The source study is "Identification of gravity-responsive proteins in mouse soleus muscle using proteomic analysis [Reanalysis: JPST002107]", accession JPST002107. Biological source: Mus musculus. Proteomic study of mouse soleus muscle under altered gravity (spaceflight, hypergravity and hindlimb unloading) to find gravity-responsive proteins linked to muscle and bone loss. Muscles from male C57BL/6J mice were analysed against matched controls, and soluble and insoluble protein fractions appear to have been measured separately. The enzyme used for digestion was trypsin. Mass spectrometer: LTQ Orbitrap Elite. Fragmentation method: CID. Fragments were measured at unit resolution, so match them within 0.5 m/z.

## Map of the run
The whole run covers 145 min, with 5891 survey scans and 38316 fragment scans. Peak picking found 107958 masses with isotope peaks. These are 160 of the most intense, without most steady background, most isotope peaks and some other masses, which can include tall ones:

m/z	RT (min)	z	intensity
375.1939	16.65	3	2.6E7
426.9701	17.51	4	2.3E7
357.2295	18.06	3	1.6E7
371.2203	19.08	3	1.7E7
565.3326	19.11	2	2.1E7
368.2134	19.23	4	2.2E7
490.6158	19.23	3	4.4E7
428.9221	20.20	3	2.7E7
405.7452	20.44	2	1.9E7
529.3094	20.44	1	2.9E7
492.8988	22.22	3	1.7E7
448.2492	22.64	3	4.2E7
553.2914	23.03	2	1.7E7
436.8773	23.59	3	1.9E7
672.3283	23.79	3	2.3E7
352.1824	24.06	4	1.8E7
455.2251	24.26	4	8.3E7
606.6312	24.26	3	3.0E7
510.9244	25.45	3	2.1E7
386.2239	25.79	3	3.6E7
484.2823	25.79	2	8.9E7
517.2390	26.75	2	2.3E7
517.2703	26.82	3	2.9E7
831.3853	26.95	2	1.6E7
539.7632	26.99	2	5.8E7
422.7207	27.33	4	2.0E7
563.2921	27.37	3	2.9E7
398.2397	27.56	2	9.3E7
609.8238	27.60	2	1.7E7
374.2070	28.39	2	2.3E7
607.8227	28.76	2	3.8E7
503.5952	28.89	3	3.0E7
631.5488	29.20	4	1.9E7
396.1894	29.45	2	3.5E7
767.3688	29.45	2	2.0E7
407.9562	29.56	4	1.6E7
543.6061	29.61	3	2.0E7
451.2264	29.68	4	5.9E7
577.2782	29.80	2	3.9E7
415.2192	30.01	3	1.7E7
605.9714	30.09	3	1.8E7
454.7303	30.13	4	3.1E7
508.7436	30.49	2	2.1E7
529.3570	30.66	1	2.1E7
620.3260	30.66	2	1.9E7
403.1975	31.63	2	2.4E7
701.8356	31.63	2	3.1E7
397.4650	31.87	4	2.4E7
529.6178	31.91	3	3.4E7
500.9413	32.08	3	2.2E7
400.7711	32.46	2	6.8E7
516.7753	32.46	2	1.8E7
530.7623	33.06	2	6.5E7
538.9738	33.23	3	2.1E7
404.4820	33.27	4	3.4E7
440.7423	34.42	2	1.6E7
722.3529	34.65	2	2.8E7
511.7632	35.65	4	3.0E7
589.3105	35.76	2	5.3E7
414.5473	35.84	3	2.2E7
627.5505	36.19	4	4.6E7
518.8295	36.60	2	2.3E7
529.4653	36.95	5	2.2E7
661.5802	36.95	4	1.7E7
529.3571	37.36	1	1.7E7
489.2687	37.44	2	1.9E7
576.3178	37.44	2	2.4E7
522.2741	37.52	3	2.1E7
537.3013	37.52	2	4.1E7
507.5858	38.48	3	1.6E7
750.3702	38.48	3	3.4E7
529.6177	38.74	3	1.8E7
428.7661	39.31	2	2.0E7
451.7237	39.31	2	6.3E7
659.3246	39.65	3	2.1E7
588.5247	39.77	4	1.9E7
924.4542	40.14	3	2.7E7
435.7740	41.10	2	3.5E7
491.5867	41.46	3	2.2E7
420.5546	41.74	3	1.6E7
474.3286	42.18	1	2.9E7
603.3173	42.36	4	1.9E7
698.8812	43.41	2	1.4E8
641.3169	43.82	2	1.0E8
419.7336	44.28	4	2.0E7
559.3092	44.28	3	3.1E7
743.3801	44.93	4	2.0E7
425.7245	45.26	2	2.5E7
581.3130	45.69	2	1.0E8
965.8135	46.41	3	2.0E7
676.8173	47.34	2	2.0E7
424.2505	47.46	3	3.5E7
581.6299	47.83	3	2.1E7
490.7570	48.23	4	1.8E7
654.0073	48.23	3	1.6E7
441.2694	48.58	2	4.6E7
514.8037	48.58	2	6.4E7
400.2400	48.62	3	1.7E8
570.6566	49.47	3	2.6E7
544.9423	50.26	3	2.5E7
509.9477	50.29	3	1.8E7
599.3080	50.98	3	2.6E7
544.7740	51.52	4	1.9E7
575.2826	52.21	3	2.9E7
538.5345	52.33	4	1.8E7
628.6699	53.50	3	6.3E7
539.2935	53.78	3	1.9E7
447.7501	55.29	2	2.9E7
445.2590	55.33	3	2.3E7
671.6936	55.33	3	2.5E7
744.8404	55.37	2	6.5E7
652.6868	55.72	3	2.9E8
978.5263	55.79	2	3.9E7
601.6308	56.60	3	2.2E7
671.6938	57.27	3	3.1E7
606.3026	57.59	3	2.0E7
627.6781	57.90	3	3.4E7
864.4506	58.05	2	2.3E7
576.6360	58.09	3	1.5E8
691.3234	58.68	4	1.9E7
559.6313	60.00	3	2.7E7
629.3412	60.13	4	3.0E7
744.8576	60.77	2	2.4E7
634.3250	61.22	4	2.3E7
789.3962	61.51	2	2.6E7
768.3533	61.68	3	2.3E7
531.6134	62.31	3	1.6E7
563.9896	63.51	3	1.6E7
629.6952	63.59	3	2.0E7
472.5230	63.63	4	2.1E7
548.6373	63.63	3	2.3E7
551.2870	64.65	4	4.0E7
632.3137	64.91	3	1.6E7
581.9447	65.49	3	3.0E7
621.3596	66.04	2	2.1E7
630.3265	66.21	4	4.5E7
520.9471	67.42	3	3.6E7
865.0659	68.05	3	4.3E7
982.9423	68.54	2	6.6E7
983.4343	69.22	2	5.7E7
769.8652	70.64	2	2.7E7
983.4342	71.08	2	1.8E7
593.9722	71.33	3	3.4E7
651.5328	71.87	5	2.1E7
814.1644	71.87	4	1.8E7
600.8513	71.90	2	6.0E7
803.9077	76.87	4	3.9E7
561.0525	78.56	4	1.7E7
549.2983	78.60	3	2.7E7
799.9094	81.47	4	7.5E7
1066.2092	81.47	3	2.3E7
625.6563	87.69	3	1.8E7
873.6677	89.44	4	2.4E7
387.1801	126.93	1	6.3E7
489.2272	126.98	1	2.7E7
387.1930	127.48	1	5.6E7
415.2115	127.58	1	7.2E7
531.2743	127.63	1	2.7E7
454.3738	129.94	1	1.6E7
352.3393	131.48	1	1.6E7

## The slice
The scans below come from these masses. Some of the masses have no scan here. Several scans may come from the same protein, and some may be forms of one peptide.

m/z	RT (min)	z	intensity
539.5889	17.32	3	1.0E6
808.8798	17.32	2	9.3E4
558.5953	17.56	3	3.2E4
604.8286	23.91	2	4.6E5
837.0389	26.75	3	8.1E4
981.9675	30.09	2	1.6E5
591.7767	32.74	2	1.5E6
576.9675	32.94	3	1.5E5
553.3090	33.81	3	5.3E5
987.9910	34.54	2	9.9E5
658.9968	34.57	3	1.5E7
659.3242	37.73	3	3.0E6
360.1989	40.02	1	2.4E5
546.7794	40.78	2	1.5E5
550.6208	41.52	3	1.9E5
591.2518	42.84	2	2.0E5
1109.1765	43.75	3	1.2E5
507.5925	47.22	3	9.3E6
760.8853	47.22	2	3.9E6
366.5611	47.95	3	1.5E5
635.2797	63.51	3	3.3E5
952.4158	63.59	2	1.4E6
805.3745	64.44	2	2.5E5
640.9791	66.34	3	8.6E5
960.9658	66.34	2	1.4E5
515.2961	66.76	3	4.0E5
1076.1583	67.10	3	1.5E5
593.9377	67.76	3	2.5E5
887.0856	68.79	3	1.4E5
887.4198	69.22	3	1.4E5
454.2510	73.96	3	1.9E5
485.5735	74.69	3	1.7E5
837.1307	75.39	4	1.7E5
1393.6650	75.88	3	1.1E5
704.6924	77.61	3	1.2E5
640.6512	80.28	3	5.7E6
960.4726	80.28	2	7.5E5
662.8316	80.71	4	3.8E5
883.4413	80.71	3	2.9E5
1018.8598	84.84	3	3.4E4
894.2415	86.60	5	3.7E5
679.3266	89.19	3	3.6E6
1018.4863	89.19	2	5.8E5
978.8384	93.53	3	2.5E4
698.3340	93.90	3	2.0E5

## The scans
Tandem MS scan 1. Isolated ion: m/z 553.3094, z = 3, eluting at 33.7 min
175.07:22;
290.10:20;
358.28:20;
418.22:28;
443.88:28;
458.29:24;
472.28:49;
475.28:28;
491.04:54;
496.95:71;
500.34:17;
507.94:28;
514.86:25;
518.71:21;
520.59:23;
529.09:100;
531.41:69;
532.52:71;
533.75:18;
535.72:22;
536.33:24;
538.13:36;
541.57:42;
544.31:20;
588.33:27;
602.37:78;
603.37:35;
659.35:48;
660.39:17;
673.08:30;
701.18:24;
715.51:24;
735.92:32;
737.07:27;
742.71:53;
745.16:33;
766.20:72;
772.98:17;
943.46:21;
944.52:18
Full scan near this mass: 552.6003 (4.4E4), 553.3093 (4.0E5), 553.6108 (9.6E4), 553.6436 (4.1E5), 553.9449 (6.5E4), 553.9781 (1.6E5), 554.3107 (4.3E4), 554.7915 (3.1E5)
Sequence: no confident match

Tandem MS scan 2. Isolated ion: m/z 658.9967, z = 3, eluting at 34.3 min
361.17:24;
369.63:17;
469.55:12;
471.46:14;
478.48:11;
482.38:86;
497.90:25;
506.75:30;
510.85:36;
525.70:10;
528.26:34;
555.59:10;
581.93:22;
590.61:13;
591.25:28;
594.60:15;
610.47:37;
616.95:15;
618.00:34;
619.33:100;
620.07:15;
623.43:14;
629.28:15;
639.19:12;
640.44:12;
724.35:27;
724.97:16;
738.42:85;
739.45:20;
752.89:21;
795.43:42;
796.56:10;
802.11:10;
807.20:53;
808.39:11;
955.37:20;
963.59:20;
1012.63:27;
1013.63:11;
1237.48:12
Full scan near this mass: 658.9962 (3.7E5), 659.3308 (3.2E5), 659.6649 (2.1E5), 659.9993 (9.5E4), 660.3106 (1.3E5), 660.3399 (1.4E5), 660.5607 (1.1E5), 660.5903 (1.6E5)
Sequence: NGDRGETGPAGPAGPIGPAGAR, probability 0.90
From: Collagen alpha-1(I) chain (Col1a1, P11087)
Interpreted peaks: 369.63 y8++; 478.48 b10++; 482.38 y11++; 497.90 b11-H2O++; 506.75 b11++; 510.85 y12++; 528.26 y6; 555.59 b12++; 581.93 b13-H2O++; 591.25 b13++; 610.47 b14-H2O++; 619.33 b14++; 623.43 y15++ or y7-H2O; 629.28 b6; 724.35 b16++; 738.42 y8; 739.45 y8 M+1; 752.89 b17++; 795.43 y9; 796.56 y9 M+1; 955.37 b10; 963.59 y11; 1237.48 b14

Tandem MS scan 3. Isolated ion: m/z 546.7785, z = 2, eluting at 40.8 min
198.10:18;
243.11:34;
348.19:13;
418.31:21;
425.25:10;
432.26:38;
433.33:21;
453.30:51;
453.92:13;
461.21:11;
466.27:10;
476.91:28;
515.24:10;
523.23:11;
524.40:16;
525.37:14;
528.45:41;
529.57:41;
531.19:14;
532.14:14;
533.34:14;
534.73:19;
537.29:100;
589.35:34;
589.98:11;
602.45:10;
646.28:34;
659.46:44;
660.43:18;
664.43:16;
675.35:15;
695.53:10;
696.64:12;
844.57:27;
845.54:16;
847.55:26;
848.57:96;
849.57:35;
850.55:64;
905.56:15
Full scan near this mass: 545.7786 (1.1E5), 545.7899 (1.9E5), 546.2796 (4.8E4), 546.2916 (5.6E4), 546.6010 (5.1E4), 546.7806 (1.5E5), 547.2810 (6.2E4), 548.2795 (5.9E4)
Sequence: GK(cam)WMDLASK, probability 0.30; alternatively (cam)-GKWMDLASK, probability 0.30
The fragments leave the site open.
From: Myosin-binding protein C, slow-type (Mybpc1, A0A571BEN1), if the peptide is right
Interpreted peaks for the leading candidate: 243.11 b2; 418.31 y4; 533.34 y5; 537.29 precursor-H2O++; 664.43 y6; 675.35 b5; 850.55 y7

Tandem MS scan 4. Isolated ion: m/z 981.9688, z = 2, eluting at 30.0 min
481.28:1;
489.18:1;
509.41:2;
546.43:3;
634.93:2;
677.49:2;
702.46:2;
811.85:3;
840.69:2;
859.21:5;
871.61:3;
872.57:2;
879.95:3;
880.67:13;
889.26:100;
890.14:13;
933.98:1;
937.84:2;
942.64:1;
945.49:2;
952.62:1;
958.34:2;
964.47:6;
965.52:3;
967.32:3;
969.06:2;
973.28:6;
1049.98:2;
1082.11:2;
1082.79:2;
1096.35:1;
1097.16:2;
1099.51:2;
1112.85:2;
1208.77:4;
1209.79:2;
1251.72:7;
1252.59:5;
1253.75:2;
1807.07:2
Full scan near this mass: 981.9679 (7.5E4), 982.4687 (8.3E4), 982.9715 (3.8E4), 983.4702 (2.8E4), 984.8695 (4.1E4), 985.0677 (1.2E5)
Sequence: GEPGPSGLP(ox)GPP(ox)GERGGP(ox)GSR, probability 0.30; alternatively GEPGPSGLPGP(ox)P(ox)GERGGP(ox)GSR, probability 0.05
The fragments leave the site open.
From: Collagen alpha-1(I) chain (Col1a1, P11087), if the peptide is right
Interpreted peaks for the leading candidate: 546.43 y6; 634.93 y13++; 702.46 y7; 811.85 y17++; 879.95 y19-H2O++; 889.26 y19++; 1251.72 y13-NH3; 1252.59 y13-NH3 M+1

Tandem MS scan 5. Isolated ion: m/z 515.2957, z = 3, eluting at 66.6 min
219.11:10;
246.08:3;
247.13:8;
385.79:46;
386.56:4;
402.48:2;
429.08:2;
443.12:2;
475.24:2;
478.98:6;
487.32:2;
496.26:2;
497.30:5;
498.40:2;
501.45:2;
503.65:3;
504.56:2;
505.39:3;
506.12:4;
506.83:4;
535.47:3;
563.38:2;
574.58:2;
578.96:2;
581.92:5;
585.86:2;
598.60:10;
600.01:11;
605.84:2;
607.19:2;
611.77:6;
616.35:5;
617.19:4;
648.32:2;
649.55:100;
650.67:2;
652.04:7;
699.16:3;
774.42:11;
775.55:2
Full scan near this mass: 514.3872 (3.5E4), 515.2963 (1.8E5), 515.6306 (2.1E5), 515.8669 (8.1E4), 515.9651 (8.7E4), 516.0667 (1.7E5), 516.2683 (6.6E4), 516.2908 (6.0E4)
Sequence: FVVELADPK(cam)LEVK, probability 0.55; alternatively FVVELADPKLE(cam)VK, probability 0.15
The fragments leave the site open.
From: Myosin-binding protein C, slow-type (Mybpc1, A0A571BEN1), if the peptide is right
Interpreted peaks for the leading candidate: 219.11 a2; 246.08 y2; 247.13 b2; 385.79 y6++; 475.24 b4; 478.98 y8++; 535.47 y9++; 600.01 y10++; 649.55 y11++; 774.42 b7; 775.55 b7 M+1

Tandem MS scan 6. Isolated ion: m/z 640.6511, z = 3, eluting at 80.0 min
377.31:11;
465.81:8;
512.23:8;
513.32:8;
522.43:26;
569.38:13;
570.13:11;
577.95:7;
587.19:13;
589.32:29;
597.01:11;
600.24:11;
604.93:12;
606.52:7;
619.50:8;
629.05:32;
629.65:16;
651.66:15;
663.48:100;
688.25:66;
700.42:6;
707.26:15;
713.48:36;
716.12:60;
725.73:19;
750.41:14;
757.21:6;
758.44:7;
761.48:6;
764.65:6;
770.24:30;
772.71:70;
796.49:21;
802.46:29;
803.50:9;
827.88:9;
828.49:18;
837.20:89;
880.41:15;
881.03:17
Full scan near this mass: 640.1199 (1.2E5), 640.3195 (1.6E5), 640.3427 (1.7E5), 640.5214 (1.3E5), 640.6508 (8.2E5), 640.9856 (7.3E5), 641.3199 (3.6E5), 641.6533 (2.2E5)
Sequence: C(cam)SELEEELKNVTNNLK, probability 0.99
From: Tropomyosin alpha-3 chain (Tpm3, P21107)
Interpreted peaks: 465.81 y8++; 522.43 y9++; 577.95 y10-H2O++; 587.19 y10++; 589.32 y5; 651.66 y11++; 688.25 y6; 716.12 y12++; 772.71 y13++; 802.46 y7; 803.50 y7 M+1; 837.20 y14++; 880.41 y15++

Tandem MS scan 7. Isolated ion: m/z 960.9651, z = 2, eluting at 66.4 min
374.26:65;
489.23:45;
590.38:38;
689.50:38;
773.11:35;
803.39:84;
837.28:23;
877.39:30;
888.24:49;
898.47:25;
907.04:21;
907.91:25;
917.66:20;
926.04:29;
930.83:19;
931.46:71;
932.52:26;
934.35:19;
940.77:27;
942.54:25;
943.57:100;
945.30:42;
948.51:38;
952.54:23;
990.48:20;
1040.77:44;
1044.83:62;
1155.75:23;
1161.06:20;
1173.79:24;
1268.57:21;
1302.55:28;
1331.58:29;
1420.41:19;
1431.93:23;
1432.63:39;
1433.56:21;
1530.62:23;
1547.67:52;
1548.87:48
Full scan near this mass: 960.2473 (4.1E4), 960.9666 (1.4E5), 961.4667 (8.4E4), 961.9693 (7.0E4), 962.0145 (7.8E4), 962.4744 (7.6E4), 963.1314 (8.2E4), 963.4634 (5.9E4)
Sequence: C(cam)SELEEELKNVTN(deam)NLK, probability 0.95
From: Tropomyosin alpha-3 chain (Tpm3, P21107)
Interpreted peaks: 374.26 y3; 489.23 y4; 590.38 y5; 689.50 y6; 773.11 y13++; 803.39 y7; 837.28 y14++; 877.39 b7; 931.46 y8; 932.52 y8 M+1; 990.48 b8; 1173.79 y10; 1302.55 y11; 1331.58 b11; 1432.63 b12; 1433.56 b12 M+1; 1530.62 b13-NH3; 1547.67 b13; 1548.87 b13 M+1

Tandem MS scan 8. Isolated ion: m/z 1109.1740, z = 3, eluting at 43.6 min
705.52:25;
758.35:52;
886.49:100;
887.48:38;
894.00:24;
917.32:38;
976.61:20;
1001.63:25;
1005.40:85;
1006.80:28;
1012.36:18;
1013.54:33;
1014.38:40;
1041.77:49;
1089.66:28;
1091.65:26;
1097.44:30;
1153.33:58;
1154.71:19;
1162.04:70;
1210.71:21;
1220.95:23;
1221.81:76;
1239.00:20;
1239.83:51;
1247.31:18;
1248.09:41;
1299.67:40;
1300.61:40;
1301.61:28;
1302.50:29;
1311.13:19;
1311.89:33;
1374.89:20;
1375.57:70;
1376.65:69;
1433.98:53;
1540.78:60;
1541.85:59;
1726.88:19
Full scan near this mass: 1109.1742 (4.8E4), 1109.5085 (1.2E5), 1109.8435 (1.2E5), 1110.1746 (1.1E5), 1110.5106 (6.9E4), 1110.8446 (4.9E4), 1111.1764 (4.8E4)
Sequence: GFSGLDGAKGDAGPAGPKGEP(ox)GSP(ox)GENGAP(ox)GQMGPR, probability 0.15; alternatively GFSGLDGAKGDAGP(ox)AGPKGEPGSP(ox)GENGAP(ox)GQMGPR, probability 0.10; alternatively GFSGLDGAKGDAGPAGP(ox)KGEPGSP(ox)GENGAP(ox)GQMGPR, probability 0.05
The fragments leave the site open.
From: Collagen alpha-1(I) chain (Col1a1, P11087), if the peptide is right
Interpreted peaks for the leading candidate: 705.52 b8; 758.35 y7; 886.49 y9; 887.48 y9 M+1; 917.32 y30+++; 1005.40 b11; 1012.36 y33+++; 1014.38 b23++; 1097.44 y23++; 1154.71 b26-H2O++; 1220.95 b27++; 1247.31 y27++; 1299.67 y13; 1300.61 y13 M+1; 1302.50 y28-H2O++ or y28-NH3++; 1311.13 y28++; 1375.57 y30++; 1433.98 b32++

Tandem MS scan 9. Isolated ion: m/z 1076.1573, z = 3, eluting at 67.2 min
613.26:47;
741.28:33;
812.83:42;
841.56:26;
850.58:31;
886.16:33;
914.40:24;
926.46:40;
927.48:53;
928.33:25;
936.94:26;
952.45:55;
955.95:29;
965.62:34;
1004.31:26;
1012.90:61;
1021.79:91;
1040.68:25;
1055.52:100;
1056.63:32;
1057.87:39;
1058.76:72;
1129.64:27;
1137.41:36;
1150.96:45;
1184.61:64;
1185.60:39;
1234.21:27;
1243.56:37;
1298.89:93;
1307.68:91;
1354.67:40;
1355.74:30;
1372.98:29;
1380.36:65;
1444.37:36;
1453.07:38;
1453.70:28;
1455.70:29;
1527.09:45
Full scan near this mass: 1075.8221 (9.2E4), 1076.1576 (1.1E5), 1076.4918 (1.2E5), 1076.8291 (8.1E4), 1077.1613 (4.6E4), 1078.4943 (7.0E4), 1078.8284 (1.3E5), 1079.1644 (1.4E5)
Sequence: C(cam)NTTPHQIPQEEYTATGLEENAQYQFR at M+1, probability 0.35; alternatively C(cam)N(deam)TTPHQIPQEEYTATGLEENAQYQFR, probability 0.20; alternatively C(cam)NTTPHQIPQ(deam)EEYTATGLEENAQYQFR, probability 0.15; alternatively C(cam)NTTPHQ(deam)IPQEEYTATGLEENAQYQFR, probability 0.10
From: Titin (Ttn, A2ASS6)
Interpreted peaks for the leading candidate: 613.26 y4; 741.28 y5; 841.56 b14-H2O++; 850.58 b14++; 886.16 b15++; 926.46 y7; 952.45 b8; 955.95 b17-H2O++; 1021.79 b18++; 1055.52 y8; 1056.63 y8 M+1; 1137.41 y19++; 1150.96 b20++; 1184.61 y9; 1185.60 y9 M+1; 1234.21 b22-H2O++; 1354.67 y11; 1355.74 y11 M+1; 1453.07 b25++; 1455.70 y12

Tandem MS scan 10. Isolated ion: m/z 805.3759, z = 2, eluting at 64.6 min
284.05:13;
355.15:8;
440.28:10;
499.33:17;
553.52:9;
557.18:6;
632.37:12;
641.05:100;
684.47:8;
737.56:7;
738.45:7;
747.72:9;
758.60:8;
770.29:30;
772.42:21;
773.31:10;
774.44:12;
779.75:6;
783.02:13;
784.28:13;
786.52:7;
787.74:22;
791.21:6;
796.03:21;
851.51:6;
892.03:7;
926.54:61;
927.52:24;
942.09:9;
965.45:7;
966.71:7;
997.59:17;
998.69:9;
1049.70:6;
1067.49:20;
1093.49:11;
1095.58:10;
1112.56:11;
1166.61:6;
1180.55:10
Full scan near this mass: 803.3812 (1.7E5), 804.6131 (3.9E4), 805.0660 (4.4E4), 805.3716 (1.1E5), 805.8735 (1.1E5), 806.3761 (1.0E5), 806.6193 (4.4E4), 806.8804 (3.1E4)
Sequence: unknown

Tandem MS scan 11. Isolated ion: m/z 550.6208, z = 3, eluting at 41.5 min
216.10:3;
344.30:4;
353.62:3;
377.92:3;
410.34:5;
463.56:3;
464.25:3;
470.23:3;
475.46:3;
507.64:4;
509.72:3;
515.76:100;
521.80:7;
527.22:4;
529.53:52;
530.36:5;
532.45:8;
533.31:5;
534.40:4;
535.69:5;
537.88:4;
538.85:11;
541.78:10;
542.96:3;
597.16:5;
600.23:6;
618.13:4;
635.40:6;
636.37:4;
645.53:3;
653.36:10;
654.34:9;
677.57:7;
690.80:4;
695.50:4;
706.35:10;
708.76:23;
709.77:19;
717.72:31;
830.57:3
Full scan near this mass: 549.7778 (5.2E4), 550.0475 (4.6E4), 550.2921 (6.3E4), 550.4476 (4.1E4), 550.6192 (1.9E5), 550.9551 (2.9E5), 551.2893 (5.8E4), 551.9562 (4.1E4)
Sequence: SKQLEDELATMQKK at M+1, probability 0.75; alternatively SKQ(deam)LEDELATMQKK, probability 0.10
From: Tropomyosin alpha-3 chain (Tpm3, P21107)
Interpreted peaks for the leading candidate: 216.10 b2; 344.30 b3; 410.34 y7++; 532.45 y9++; 635.40 y5; 653.36 y11++; 706.35 y6; 708.76 y12-H2O++ or y12-NH3++; 717.72 y12++; 830.57 b7

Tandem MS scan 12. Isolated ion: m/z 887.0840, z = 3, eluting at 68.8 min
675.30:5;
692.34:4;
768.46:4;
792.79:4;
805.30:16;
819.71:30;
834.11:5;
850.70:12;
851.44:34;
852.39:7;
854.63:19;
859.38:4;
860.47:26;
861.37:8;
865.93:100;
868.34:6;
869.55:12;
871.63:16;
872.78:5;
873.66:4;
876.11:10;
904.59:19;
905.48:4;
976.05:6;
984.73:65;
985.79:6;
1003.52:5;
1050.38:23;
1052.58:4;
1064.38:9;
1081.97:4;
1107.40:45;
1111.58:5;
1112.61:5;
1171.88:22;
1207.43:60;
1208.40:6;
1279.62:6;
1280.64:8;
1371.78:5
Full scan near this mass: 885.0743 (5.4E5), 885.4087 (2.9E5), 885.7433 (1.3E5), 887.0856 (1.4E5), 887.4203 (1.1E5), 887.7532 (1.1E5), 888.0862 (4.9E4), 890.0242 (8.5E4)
Sequence: VFAENMC(cam)GLSEDATMTK(cam)ESAVIAK, probability 0.20; alternatively VFAENMC(cam)GLSEDATMTKE(cam)SAVIAK, probability 0.05
The fragments leave the site open.
From: Myosin-binding protein C, slow-type (Mybpc1, A0A571BEN1), if the peptide is right
Interpreted peaks for the leading candidate: 675.30 b6-NH3; 692.34 b6; 805.30 y22+++; 819.71 y15++; 876.11 y16++; 904.59 y17++; 984.73 y18++; 1003.52 y9; 1050.38 y19++; 1107.40 y20++; 1171.88 y21++; 1207.43 y22++; 1280.64 y23++

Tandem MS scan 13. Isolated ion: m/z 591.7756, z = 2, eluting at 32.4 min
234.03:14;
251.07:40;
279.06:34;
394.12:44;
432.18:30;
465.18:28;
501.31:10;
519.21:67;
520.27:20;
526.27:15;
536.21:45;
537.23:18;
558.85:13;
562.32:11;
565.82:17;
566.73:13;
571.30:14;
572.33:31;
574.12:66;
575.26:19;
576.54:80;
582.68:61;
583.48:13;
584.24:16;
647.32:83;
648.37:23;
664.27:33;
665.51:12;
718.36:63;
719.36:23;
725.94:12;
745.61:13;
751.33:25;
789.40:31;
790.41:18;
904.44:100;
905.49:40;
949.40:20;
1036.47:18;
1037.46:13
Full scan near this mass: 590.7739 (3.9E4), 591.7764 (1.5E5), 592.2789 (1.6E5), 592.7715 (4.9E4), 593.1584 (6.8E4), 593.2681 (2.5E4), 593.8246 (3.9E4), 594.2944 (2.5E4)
Sequence: MFDAAKSPTSQ, probability 0.99
From: Troponin I, slow skeletal muscle (Tnni1, Q9WUZ5)
Interpreted peaks: 234.03 y2; 251.07 a2; 279.06 b2; 394.12 b3; 432.18 y4; 465.18 b4; 501.31 y5-H2O; 519.21 y5; 520.27 y5 M+1; 526.27 y10++; 536.21 b5; 537.23 b5 M+1; 582.68 precursor-H2O++; 647.32 y6; 648.37 y6 M+1; 664.27 b6; 718.36 y7; 719.36 y7 M+1; 751.33 b7; 789.40 y8; 790.41 y8 M+1; 904.44 y9; 905.49 y9 M+1; 949.40 b9; 1036.47 b10; 1037.46 b10 M+1

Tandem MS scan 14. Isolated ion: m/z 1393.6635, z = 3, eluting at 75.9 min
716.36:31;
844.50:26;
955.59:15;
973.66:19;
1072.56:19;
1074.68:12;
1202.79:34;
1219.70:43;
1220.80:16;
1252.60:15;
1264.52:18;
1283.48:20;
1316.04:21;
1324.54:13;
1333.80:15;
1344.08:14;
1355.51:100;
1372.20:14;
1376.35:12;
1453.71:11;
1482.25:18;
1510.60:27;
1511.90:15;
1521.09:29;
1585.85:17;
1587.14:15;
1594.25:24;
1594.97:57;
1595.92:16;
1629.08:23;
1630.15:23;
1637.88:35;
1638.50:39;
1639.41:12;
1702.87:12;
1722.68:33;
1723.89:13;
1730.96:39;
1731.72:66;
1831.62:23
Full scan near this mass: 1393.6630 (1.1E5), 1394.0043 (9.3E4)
Sequence: DSEWSLGESPAGGEEQ(deam)DKQNANSQLSTLFVEKPQTGSVK, probability 0.25; alternatively DSEWSLGESPAGGEEQDKQN(deam)ANSQLSTLFVEKPQTGSVK, probability 0.20; alternatively DSEWSLGESPAGGEEQDKQNAN(deam)SQLSTLFVEKPQTGSVK, probability 0.15; alternatively DSEWSLGESPAGGEEQDKQ(deam)NANSQLSTLFVEKPQTGSVK, probability 0.15
The fragments leave the site open.
From: a variant or close relative of Myosin-binding protein C, slow-type (Mybpc1, A0A571BEN1), if the peptide is right
Interpreted peaks for the leading candidate: 716.36 y7; 844.50 y8; 955.59 y9-H2O; 973.66 y9; 1072.56 y10; 1074.68 y20++; 1202.79 y22++; 1219.70 y11; 1220.80 y11 M+1; 1324.54 y24++; 1355.51 y38+++; 1453.71 y26++; 1482.25 y27++; 1510.60 y28++; 1521.09 y14; 1585.85 y30-H2O++; 1594.97 y30++; 1638.50 y31++; 1702.87 y32++; 1731.72 y33++; 1831.62 y35++

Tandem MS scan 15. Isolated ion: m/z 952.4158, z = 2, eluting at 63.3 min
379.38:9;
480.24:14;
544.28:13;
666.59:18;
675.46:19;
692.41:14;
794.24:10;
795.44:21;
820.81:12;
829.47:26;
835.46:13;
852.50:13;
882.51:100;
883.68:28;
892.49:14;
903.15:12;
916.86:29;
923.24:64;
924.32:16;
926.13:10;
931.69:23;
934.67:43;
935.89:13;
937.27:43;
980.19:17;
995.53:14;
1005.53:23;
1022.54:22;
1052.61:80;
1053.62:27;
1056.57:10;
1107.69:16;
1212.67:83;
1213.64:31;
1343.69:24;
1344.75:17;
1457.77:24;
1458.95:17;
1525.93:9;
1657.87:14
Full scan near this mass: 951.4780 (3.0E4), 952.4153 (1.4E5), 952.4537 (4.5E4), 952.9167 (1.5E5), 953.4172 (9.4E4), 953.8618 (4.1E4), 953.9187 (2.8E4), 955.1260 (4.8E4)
Sequence: VFAENMC(cam)GLSEDATMTK, probability 0.99
From: Myosin-binding protein C, slow-type (Mybpc1, A0A571BEN1)
Interpreted peaks: 379.38 y3; 480.24 y4; 544.28 b5-NH3; 666.59 y6; 675.46 b6-NH3; 692.41 b6; 794.24 y14++; 795.44 y7; 829.47 y15++; 835.46 b7-NH3; 852.50 b7; 882.51 y8; 883.68 y8 M+1; 892.49 b8-NH3; 903.15 y16++; 995.53 y9; 1005.53 b9-NH3; 1022.54 b9; 1052.61 y10; 1053.62 y10 M+1; 1212.67 y11; 1213.64 y11 M+1; 1343.69 y12; 1344.75 y12 M+1; 1457.77 y13; 1458.95 y13 M+1; 1657.87 y15

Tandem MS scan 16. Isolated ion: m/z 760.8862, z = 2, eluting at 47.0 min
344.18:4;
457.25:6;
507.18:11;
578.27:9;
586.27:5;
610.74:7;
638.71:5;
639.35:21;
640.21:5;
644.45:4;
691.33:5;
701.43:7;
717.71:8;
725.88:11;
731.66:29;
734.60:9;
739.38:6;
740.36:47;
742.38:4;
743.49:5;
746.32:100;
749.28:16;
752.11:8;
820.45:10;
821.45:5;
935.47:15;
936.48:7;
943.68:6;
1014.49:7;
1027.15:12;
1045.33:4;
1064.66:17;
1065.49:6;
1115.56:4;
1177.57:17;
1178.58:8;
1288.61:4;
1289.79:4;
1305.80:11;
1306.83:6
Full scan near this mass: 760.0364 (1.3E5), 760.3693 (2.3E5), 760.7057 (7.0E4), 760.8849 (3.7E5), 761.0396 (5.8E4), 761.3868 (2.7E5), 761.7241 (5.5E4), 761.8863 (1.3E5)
Sequence: SKQLEDELATMQK, probability 0.99
From: Tropomyosin alpha-3 chain (Tpm3, P21107)
Interpreted peaks: 344.18 b3; 457.25 b4; 507.18 y4; 578.27 y5; 586.27 b5; 644.45 y11-H2O++; 691.33 y6; 701.43 b6; 752.11 precursor-H2O++; 820.45 y7; 821.45 y7 M+1; 935.47 y8; 936.48 y8 M+1; 943.68 b8; 1014.49 b9; 1064.66 y9; 1065.49 y9 M+1; 1115.56 b10; 1177.57 y10; 1178.58 y10 M+1; 1288.61 y11-NH3; 1289.79 y11-NH3 M+1; 1305.80 y11; 1306.83 y11 M+1

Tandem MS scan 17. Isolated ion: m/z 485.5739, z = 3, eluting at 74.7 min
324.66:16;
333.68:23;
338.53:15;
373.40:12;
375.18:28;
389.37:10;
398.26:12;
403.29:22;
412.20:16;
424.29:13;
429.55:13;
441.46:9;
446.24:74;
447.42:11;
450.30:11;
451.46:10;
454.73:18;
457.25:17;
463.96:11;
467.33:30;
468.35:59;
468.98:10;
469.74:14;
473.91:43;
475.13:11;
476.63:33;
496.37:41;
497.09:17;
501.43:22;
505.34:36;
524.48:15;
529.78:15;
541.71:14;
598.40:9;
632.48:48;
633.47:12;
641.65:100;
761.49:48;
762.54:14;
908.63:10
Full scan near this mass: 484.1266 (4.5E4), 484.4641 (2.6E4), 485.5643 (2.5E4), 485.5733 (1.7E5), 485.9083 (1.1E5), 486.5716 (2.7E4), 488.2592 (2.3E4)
Sequence: unidentified

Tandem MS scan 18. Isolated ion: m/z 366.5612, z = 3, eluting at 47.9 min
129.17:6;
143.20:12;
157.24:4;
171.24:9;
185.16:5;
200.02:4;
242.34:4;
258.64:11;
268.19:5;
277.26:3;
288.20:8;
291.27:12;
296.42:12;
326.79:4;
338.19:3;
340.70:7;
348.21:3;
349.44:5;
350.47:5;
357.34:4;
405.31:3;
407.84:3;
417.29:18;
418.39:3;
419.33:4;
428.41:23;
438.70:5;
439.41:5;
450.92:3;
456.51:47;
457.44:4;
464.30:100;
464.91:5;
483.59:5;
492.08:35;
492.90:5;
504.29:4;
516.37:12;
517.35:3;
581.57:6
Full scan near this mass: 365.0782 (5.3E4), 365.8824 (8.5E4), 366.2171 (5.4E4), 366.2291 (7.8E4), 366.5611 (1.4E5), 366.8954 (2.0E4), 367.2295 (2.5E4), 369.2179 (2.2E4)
Sequence: LKVLKDPER, probability 0.30
From: Regulator of G-protein signaling 22 (Rgs22, G3UYX5), if the peptide is right
Interpreted peaks: 171.24 b3++; 258.64 y4++; 516.37 y4; 517.35 y4 M+1

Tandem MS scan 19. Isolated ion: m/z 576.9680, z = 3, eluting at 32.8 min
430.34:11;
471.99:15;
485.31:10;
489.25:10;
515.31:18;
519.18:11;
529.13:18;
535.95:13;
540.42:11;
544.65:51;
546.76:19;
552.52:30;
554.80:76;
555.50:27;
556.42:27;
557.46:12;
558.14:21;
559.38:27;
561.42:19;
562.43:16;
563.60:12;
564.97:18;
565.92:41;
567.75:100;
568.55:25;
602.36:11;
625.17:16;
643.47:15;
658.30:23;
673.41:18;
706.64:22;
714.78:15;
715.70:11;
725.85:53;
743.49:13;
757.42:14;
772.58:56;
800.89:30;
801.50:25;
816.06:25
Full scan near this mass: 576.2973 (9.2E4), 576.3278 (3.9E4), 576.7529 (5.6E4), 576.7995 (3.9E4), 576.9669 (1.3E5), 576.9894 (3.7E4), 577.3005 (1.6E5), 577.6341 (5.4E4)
Sequence: KDGEEIDK(cam)NQINIR, probability 0.55; alternatively KDGEEID(cam)KNQINIR, probability 0.05
The fragments leave the site open.
From: Myosin-binding protein C, slow-type (Mybpc1, A0A571BEN1), if the peptide is right
Interpreted peaks for the leading candidate: 430.34 b4; 471.99 y7++; 515.31 y4; 559.38 b5; 643.47 y5; 714.78 y11++; 743.49 y12++; 757.42 y6; 800.89 y13++

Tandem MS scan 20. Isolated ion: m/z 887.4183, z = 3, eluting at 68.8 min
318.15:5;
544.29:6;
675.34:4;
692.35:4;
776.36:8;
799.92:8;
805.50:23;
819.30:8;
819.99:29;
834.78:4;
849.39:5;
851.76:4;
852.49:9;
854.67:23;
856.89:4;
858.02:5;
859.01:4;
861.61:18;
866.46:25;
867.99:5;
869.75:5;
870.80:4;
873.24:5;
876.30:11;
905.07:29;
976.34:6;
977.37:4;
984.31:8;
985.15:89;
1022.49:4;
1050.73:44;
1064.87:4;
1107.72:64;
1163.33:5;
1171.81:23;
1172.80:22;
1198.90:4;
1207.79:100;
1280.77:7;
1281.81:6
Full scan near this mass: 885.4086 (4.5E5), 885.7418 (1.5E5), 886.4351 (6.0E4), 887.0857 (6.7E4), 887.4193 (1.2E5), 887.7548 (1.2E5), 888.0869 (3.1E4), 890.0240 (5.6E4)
Sequence: VFAENMC(cam)GLSEDATMTK(cm)ESAVIAK, probability 0.30
From: Myosin-binding protein C, slow-type (Mybpc1, A0A571BEN1), if the peptide is right
Interpreted peaks: 318.15 b3; 544.29 b5-NH3; 675.34 b6-NH3; 692.35 b6; 776.36 y14++; 805.50 y22+++; 819.99 y15++ or b15-H2O++; 852.49 b7; 854.67 y23+++; 876.30 y16++; 905.07 y17++; 985.15 y18++; 1022.49 b9; 1050.73 y19++; 1107.72 y20++; 1171.81 y21++; 1207.79 y22++

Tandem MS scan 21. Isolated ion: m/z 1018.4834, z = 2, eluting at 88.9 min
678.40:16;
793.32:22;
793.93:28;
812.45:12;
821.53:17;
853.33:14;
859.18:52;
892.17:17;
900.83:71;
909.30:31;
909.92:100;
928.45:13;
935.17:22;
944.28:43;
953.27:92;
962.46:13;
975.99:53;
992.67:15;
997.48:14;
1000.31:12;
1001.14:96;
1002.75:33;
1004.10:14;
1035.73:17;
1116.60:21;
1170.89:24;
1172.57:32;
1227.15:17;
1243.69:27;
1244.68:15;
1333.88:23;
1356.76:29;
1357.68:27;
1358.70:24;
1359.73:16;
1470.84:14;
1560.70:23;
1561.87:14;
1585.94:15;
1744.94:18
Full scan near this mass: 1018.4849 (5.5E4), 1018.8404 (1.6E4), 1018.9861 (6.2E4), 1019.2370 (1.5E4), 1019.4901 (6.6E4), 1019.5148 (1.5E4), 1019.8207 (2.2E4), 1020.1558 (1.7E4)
Sequence: YKAISDELDHALNDMTSI, probability 0.99
From: Tropomyosin alpha-3 chain (Tpm3, P21107)
Interpreted peaks: 678.40 b6; 793.32 y7; 859.18 b15++; 909.92 b16++; 953.27 b17++; 1035.73 b9; 1116.60 y10; 1172.57 b10; 1243.69 b11; 1244.68 b11 M+1; 1356.76 b12; 1357.68 b12 M+1; 1470.84 b13; 1560.70 y14; 1561.87 y14 M+1; 1585.94 b14; 1744.94 y16

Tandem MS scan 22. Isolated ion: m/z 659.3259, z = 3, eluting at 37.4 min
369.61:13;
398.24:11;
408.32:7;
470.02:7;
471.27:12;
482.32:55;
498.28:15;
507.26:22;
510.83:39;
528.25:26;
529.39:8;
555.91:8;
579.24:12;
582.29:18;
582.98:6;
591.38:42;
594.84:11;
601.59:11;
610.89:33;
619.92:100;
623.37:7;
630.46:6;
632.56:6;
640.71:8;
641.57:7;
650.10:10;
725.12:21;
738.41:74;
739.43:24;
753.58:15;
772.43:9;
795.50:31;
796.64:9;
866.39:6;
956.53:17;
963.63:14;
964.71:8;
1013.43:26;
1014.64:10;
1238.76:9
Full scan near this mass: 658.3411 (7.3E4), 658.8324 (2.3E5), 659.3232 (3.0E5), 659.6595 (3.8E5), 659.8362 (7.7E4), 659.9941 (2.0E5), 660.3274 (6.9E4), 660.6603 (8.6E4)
Against scan 2, the neutral mass is about 0.99 Da heavier. Shared peaks include scan 2's b12++, b13++, y6, y8, y9, y11, y11++ and y12++.
Sequence: N(deam)GDRGETGPAGPAGPIGPAGAR, probability 0.85
From: Collagen alpha-1(I) chain (Col1a1, P11087)
Interpreted peaks: 398.24 y9++; 471.27 y5; 482.32 y11++; 498.28 b11-H2O++; 507.26 b11++; 510.83 y12++; 528.25 y6; 529.39 y6 M+1; 555.91 b12++; 582.29 b13-H2O++; 591.38 b13++; 594.84 y14++; 610.89 b14-H2O++; 619.92 b14++; 725.12 b16++; 738.41 y8; 739.43 y8 M+1; 753.58 b17++; 795.50 y9; 796.64 y9 M+1; 956.53 b10; 963.63 y11; 964.71 y11 M+1; 1013.43 b11

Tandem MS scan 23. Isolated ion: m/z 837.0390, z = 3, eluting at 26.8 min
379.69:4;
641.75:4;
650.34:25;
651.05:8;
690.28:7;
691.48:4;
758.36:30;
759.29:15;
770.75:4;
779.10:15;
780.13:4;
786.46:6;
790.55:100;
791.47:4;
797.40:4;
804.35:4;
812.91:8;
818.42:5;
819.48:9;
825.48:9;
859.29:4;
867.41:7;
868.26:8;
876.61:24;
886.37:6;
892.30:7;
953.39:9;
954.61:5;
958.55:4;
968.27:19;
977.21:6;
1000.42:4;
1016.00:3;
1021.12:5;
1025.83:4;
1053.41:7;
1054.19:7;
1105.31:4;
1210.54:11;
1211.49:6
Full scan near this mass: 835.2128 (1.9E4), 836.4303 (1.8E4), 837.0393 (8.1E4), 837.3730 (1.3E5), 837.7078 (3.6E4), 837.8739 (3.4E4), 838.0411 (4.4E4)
Sequence: GDAGPAGP(ox)KGEP(ox)GSP(ox)GENGAP(ox)GQMGPR, probability 0.30; alternatively GDAGP(ox)AGPKGEP(ox)GSP(ox)GENGAP(ox)GQMGPR, probability 0.05
The fragments leave the site open.
From: Collagen alpha-1(I) chain (Col1a1, P11087), if the peptide is right
Interpreted peaks for the leading candidate: 379.69 y7++; 650.34 y13++; 758.36 y7; 759.29 y7 M+1; 779.10 y16++; 867.41 b20-H2O++; 868.26 y9-H2O or b20-NH3++; 876.61 b20++; 886.37 y9; 953.39 b11; 1000.42 y10; 1021.12 y21++; 1210.54 b14; 1211.49 b14 M+1

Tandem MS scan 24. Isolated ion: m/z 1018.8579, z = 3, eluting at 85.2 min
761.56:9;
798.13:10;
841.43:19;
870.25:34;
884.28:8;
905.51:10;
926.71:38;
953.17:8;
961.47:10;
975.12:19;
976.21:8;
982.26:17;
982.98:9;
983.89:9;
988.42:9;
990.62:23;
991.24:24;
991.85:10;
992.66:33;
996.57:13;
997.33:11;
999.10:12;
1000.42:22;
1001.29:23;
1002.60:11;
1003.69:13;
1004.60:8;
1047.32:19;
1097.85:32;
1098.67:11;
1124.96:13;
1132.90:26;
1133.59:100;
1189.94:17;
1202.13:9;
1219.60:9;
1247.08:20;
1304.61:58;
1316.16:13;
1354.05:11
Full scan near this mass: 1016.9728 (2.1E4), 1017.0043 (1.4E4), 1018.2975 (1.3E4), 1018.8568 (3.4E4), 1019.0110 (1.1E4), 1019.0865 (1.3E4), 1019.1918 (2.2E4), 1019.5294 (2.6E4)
Sequence: ISFVDNIATLQLGSPEASQSGKYVC(cam)Q(deam)IK, probability 0.25; alternatively ISFVDNIATLQ(deam)LGSPEASQSGKYVC(cam)QIK, probability 0.25; alternatively ISFVDNIATLQLGSPEASQSGKYVC(cam)QIK at M+1, probability 0.15; alternatively ISFVDNIATLQLGSPEASQ(deam)SGKYVC(cam)QIK, probability 0.15
From: Titin (Ttn, A2ASS6), if the peptide is right
Interpreted peaks for the leading candidate: 926.71 y17++; 961.47 b9; 991.24 y18++; 996.57 y8; 1097.85 y20++; 1133.59 y21++; 1247.08 y23++; 1304.61 y24++; 1354.05 y25++

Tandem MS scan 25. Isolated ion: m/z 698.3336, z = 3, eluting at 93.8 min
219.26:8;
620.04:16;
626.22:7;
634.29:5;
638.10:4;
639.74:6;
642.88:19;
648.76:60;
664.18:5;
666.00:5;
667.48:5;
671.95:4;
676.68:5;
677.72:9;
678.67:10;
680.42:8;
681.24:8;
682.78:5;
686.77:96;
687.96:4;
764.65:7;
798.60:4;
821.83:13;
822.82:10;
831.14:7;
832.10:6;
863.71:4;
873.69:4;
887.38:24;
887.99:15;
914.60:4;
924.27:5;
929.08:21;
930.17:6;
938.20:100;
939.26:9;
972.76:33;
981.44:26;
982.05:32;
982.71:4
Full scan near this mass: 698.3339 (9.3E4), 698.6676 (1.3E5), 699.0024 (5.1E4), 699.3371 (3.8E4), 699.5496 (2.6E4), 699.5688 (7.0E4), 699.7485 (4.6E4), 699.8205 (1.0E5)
Sequence: (cam)-YKAISDELDHALNDMTSI, probability 0.20; alternatively YKAISDELDH(cam)ALNDMTSI, probability 0.05; alternatively YK(cam)AISDELDHALNDMTSI, probability 0.05
The fragments leave the site open.
From: Tropomyosin alpha-3 chain (Tpm3, P21107), if the peptide is right
Interpreted peaks for the leading candidate: 219.26 y2; 680.42 y6; 764.65 b13++; 821.83 b14++; 887.38 b15++; 929.08 b16-H2O++; 938.20 b16++; 972.76 b17-H2O++; 981.44 b17++

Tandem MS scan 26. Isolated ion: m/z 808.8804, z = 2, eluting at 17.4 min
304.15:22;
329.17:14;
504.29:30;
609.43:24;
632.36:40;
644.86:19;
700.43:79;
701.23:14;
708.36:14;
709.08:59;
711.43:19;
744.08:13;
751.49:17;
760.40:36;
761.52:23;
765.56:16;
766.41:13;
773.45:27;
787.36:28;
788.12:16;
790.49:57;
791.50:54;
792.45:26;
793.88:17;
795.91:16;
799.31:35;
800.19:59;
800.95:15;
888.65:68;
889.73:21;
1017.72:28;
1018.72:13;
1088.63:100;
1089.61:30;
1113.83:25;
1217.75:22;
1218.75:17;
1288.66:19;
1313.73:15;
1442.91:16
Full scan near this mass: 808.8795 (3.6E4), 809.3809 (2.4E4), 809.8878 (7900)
Sequence: AEQAEAEQKQAEER, probability 0.99
From: Tropomyosin alpha-3 chain (Tpm3, P21107)
Interpreted peaks: 304.15 y2; 329.17 b3; 504.29 y4; 609.43 y10++; 632.36 y5; 644.86 y11++; 709.08 y12++; 711.43 b7-H2O; 760.40 y6; 761.52 y6 M+1; 773.45 y13++; 800.19 precursor-H2O++; 888.65 y7; 889.73 y7 M+1; 1017.72 y8; 1018.72 y8 M+1; 1088.63 y9; 1089.61 y9 M+1; 1113.83 b10; 1217.75 y10; 1218.75 y10 M+1; 1288.66 y11; 1313.73 b12; 1442.91 b13

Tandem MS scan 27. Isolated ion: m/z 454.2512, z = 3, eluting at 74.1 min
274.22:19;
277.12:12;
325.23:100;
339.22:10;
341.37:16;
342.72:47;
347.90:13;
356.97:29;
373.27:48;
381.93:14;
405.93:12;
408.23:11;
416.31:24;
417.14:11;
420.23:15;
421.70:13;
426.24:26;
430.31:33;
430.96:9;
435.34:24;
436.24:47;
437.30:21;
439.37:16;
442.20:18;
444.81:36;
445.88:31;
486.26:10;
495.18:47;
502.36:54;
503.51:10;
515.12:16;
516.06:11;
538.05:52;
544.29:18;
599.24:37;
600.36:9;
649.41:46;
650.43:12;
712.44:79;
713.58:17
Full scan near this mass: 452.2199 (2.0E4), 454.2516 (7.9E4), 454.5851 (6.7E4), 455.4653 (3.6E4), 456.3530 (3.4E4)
Sequence: C(cam)LAVGMVKEVVR, probability 0.90
From: Nuclear receptor subfamily 4 group A member 2 (Nr4a2, Q06219) (or a close relative)
Interpreted peaks: 274.22 y2 or b2; 373.27 y3; 426.24 b4-H2O; 430.31 b8++; 430.96 y7++; 495.18 b9++; 502.36 y4; 503.51 y4 M+1; 544.29 b10++ or y10++

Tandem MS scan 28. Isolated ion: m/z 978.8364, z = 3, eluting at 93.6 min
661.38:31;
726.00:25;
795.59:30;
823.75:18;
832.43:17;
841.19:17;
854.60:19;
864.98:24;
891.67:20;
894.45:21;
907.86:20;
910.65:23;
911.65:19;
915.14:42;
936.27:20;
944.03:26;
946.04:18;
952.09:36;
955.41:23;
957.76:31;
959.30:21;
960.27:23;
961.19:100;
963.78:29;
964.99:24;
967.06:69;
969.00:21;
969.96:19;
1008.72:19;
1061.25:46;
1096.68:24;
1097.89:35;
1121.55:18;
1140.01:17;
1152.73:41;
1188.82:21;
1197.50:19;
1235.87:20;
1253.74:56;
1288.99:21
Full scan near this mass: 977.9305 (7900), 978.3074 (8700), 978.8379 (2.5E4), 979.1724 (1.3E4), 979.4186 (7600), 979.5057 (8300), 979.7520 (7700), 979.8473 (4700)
Sequence: EPPSFVQKPDPMDVLTGSNVTFTSIVK at M+1, probability 0.40
From: Titin (Ttn, A2ASS6), if the peptide is right
Interpreted peaks: 726.00 b13-H2O++; 795.59 y7; 841.19 b15++; 891.67 b16++; 894.45 y8; 963.78 b18++; 1008.72 y9; 1061.25 b20-H2O++; 1152.73 y11; 1188.82 y22++; 1235.87 b23-H2O++ or y12-H2O; 1253.74 y12

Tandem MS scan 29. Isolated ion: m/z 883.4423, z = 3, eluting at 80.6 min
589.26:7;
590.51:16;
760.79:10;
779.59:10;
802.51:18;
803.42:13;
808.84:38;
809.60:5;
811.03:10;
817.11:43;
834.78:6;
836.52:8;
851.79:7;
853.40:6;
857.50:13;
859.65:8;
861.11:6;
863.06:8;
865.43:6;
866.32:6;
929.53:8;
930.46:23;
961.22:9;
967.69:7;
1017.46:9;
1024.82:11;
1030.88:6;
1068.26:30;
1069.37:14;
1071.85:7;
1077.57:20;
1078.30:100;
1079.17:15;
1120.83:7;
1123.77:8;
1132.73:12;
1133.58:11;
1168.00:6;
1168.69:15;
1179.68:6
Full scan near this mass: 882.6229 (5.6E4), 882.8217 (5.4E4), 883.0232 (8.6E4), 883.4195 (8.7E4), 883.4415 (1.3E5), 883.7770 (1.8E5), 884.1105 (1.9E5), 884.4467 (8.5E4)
Sequence: AELAESKC(cam)SELEEELKNVTNNLK, probability 0.90
From: Tropomyosin alpha-3 chain (Tpm3, P21107)
Interpreted peaks: 589.26 y5; 802.51 y7; 817.11 y21+++; 930.46 y8; 1024.82 y17++; 1068.26 y18++; 1077.57 a10; 1132.73 y19++; 1168.00 y20++

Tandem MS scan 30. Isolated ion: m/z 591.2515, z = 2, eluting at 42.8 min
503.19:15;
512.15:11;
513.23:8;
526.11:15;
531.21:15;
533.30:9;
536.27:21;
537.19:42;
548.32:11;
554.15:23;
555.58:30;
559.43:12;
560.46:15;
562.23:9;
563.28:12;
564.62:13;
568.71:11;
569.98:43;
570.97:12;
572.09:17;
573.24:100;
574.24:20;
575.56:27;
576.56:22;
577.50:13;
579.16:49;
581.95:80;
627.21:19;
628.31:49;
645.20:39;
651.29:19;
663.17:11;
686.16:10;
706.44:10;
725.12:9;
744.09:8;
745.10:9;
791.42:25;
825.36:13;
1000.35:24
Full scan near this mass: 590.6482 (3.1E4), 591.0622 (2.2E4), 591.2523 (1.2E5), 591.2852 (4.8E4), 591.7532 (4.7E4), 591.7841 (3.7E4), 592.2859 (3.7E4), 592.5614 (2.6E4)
Sequence: DLQSSNPEEY, probability 0.90
From: Myosin-binding protein C, slow-type (Mybpc1, A0A571BEN1)
Interpreted peaks: 531.21 b5; 537.19 y4; 581.95 precursor-H2O++; 627.21 b6-H2O; 645.20 b6; 651.29 y5; 825.36 y7; 1000.35 b9

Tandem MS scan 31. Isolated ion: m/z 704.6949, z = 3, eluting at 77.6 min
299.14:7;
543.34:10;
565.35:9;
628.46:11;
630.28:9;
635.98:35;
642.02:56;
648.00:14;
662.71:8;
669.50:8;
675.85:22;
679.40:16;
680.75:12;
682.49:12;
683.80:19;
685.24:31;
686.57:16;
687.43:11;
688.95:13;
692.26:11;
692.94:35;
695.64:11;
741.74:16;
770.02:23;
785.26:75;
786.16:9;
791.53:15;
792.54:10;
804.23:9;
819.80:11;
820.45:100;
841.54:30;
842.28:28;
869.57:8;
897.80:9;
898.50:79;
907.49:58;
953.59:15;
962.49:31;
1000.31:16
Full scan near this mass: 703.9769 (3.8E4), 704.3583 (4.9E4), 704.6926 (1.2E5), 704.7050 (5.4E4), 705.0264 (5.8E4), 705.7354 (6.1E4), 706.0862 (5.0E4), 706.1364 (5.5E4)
Sequence: LGQMLSIQ(deam)DDAFINPHLAK, probability 0.80; alternatively LGQMLSIQDDAFIN(deam)PHLAK, probability 0.10
The fragments leave the site open.
From: Atypical kinase COQ8A, mitochondrial (Coq8a, Q60936)
Interpreted peaks for the leading candidate: 299.14 b3; 543.34 b5; 565.35 y5; 630.28 b6; 679.40 y6; 685.24 y12++; 741.74 y13++; 785.26 y14++; 842.28 y15++; 907.49 y16++; 1000.31 y18++

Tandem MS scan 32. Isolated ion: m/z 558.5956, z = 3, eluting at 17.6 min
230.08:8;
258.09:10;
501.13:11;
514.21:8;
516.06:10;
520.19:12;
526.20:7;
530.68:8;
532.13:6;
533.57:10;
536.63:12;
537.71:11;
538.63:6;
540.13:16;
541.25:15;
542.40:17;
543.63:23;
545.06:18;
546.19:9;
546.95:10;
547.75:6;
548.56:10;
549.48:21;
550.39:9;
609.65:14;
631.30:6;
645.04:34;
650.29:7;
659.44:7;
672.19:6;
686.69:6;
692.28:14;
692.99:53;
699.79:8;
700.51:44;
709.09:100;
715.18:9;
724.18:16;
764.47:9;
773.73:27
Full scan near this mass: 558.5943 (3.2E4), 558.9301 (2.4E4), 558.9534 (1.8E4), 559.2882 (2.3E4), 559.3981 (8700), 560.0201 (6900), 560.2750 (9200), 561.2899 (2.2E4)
Sequence: (cam)-AEQAEAEQKQAEER, probability 0.20; alternatively AE(cam)QAEAEQKQAEER, probability 0.15
The fragments leave the site open.
From: Tropomyosin alpha-3 chain (Tpm3, P21107), if the peptide is right
Interpreted peaks for the leading candidate: 230.08 a2; 258.09 b2; 516.06 y13+++; 545.06 y9++; 609.65 y10++; 645.04 y11++; 699.79 y12-H2O++; 709.09 y12++; 773.73 y13++

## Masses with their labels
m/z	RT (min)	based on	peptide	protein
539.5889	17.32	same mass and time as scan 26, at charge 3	AEQAEAEQKQAEER	Tpm3
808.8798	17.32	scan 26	AEQAEAEQKQAEER	Tpm3
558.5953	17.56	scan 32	(cam)-AEQAEAEQKQAEER (only a guess)	Tpm3, if the peptide is right
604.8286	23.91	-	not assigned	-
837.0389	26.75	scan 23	GDAGPAGP(ox)KGEP(ox)GSP(ox)GENGAP(ox)GQMGPR (only a guess)	Col1a1, if the peptide is right
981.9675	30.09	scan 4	GEPGPSGLP(ox)GPP(ox)GERGGP(ox)GSR (only a guess)	Col1a1, if the peptide is right
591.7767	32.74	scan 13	MFDAAKSPTSQ	Tnni1
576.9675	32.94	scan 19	KDGEEIDK(cam)NQINIR (uncertain)	Mybpc1, if the peptide is right
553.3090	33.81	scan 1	not assigned	-
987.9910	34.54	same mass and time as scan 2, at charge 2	NGDRGETGPAGPAGPIGPAGAR	Col1a1
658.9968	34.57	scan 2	NGDRGETGPAGPAGPIGPAGAR	Col1a1
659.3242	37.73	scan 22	N(deam)GDRGETGPAGPAGPIGPAGAR	Col1a1
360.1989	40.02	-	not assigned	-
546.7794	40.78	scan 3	GK(cam)WMDLASK (only a guess)	Mybpc1, if the peptide is right
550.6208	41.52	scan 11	SKQLEDELATMQKK at M+1 (modification uncertain)	Tpm3
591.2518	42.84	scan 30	DLQSSNPEEY	Mybpc1
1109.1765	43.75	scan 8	GFSGLDGAKGDAGPAGPKGEP(ox)GSP(ox)GENGAP(ox)GQMGPR (only a guess)	Col1a1, if the peptide is right
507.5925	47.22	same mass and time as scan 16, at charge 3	SKQLEDELATMQK	Tpm3
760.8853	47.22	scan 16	SKQLEDELATMQK	Tpm3
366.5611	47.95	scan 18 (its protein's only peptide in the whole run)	LKVLKDPER (only a guess)	Rgs22, if the peptide is right (rests on one peptide)
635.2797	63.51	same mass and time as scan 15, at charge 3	VFAENMC(cam)GLSEDATMTK	Mybpc1
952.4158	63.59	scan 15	VFAENMC(cam)GLSEDATMTK	Mybpc1
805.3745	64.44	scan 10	not assigned	-
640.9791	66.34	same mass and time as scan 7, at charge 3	C(cam)SELEEELKNVTN(deam)NLK	Tpm3
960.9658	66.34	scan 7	C(cam)SELEEELKNVTN(deam)NLK	Tpm3
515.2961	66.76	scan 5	FVVELADPK(cam)LEVK (uncertain)	Mybpc1, if the peptide is right
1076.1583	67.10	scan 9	C(cam)NTTPHQIPQEEYTATGLEENAQYQFR at M+1 (modification uncertain)	Ttn
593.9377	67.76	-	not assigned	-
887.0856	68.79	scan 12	VFAENMC(cam)GLSEDATMTK(cam)ESAVIAK (only a guess)	Mybpc1, if the peptide is right
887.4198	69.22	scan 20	VFAENMC(cam)GLSEDATMTK(cm)ESAVIAK (only a guess)	Mybpc1, if the peptide is right
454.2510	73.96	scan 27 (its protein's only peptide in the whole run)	C(cam)LAVGMVKEVVR	Nr4a2 (or a close relative) (rests on one peptide)
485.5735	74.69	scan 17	not assigned	-
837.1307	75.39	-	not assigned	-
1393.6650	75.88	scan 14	DSEWSLGESPAGGEEQ(deam)DKQNANSQLSTLFVEKPQTGSVK (only a guess)	a variant or close relative of Mybpc1, if the peptide is right
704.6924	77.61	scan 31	LGQMLSIQ(deam)DDAFINPHLAK (site uncertain)	Coq8a
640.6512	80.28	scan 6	C(cam)SELEEELKNVTNNLK	Tpm3
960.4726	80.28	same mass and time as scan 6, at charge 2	C(cam)SELEEELKNVTNNLK	Tpm3
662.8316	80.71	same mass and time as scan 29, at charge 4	AELAESKC(cam)SELEEELKNVTNNLK	Tpm3
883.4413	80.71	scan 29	AELAESKC(cam)SELEEELKNVTNNLK	Tpm3
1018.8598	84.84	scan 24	ISFVDNIATLQLGSPEASQSGKYVC(cam)Q(deam)IK (only a guess)	Ttn, if the peptide is right
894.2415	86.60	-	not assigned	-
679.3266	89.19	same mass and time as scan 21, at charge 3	YKAISDELDHALNDMTSI	Tpm3
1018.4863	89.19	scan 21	YKAISDELDHALNDMTSI	Tpm3
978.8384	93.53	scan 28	EPPSFVQKPDPMDVLTGSNVTFTSIVK at M+1 (only a guess)	Ttn, if the peptide is right
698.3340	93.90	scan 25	(cam)-YKAISDELDHALNDMTSI (only a guess)	Tpm3, if the peptide is right

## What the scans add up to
- Scans 6, 7, 11, 16, 21, 26 and 29: 6 peptides of Tropomyosin alpha-3 chain (Tpm3, P21107). These scans cover residues 23-50, 184-206 and 268-285 of its 285 residues. Scans 25 and 32 may belong here too.
- Scans 15 and 30: 2 peptides of Myosin-binding protein C, slow-type (Mybpc1, A0A571BEN1). These scans cover residues 974-990 and 1130-1139 of its 1139 residues. Scans 3, 5, 12, 14, 19 and 20 may belong here too.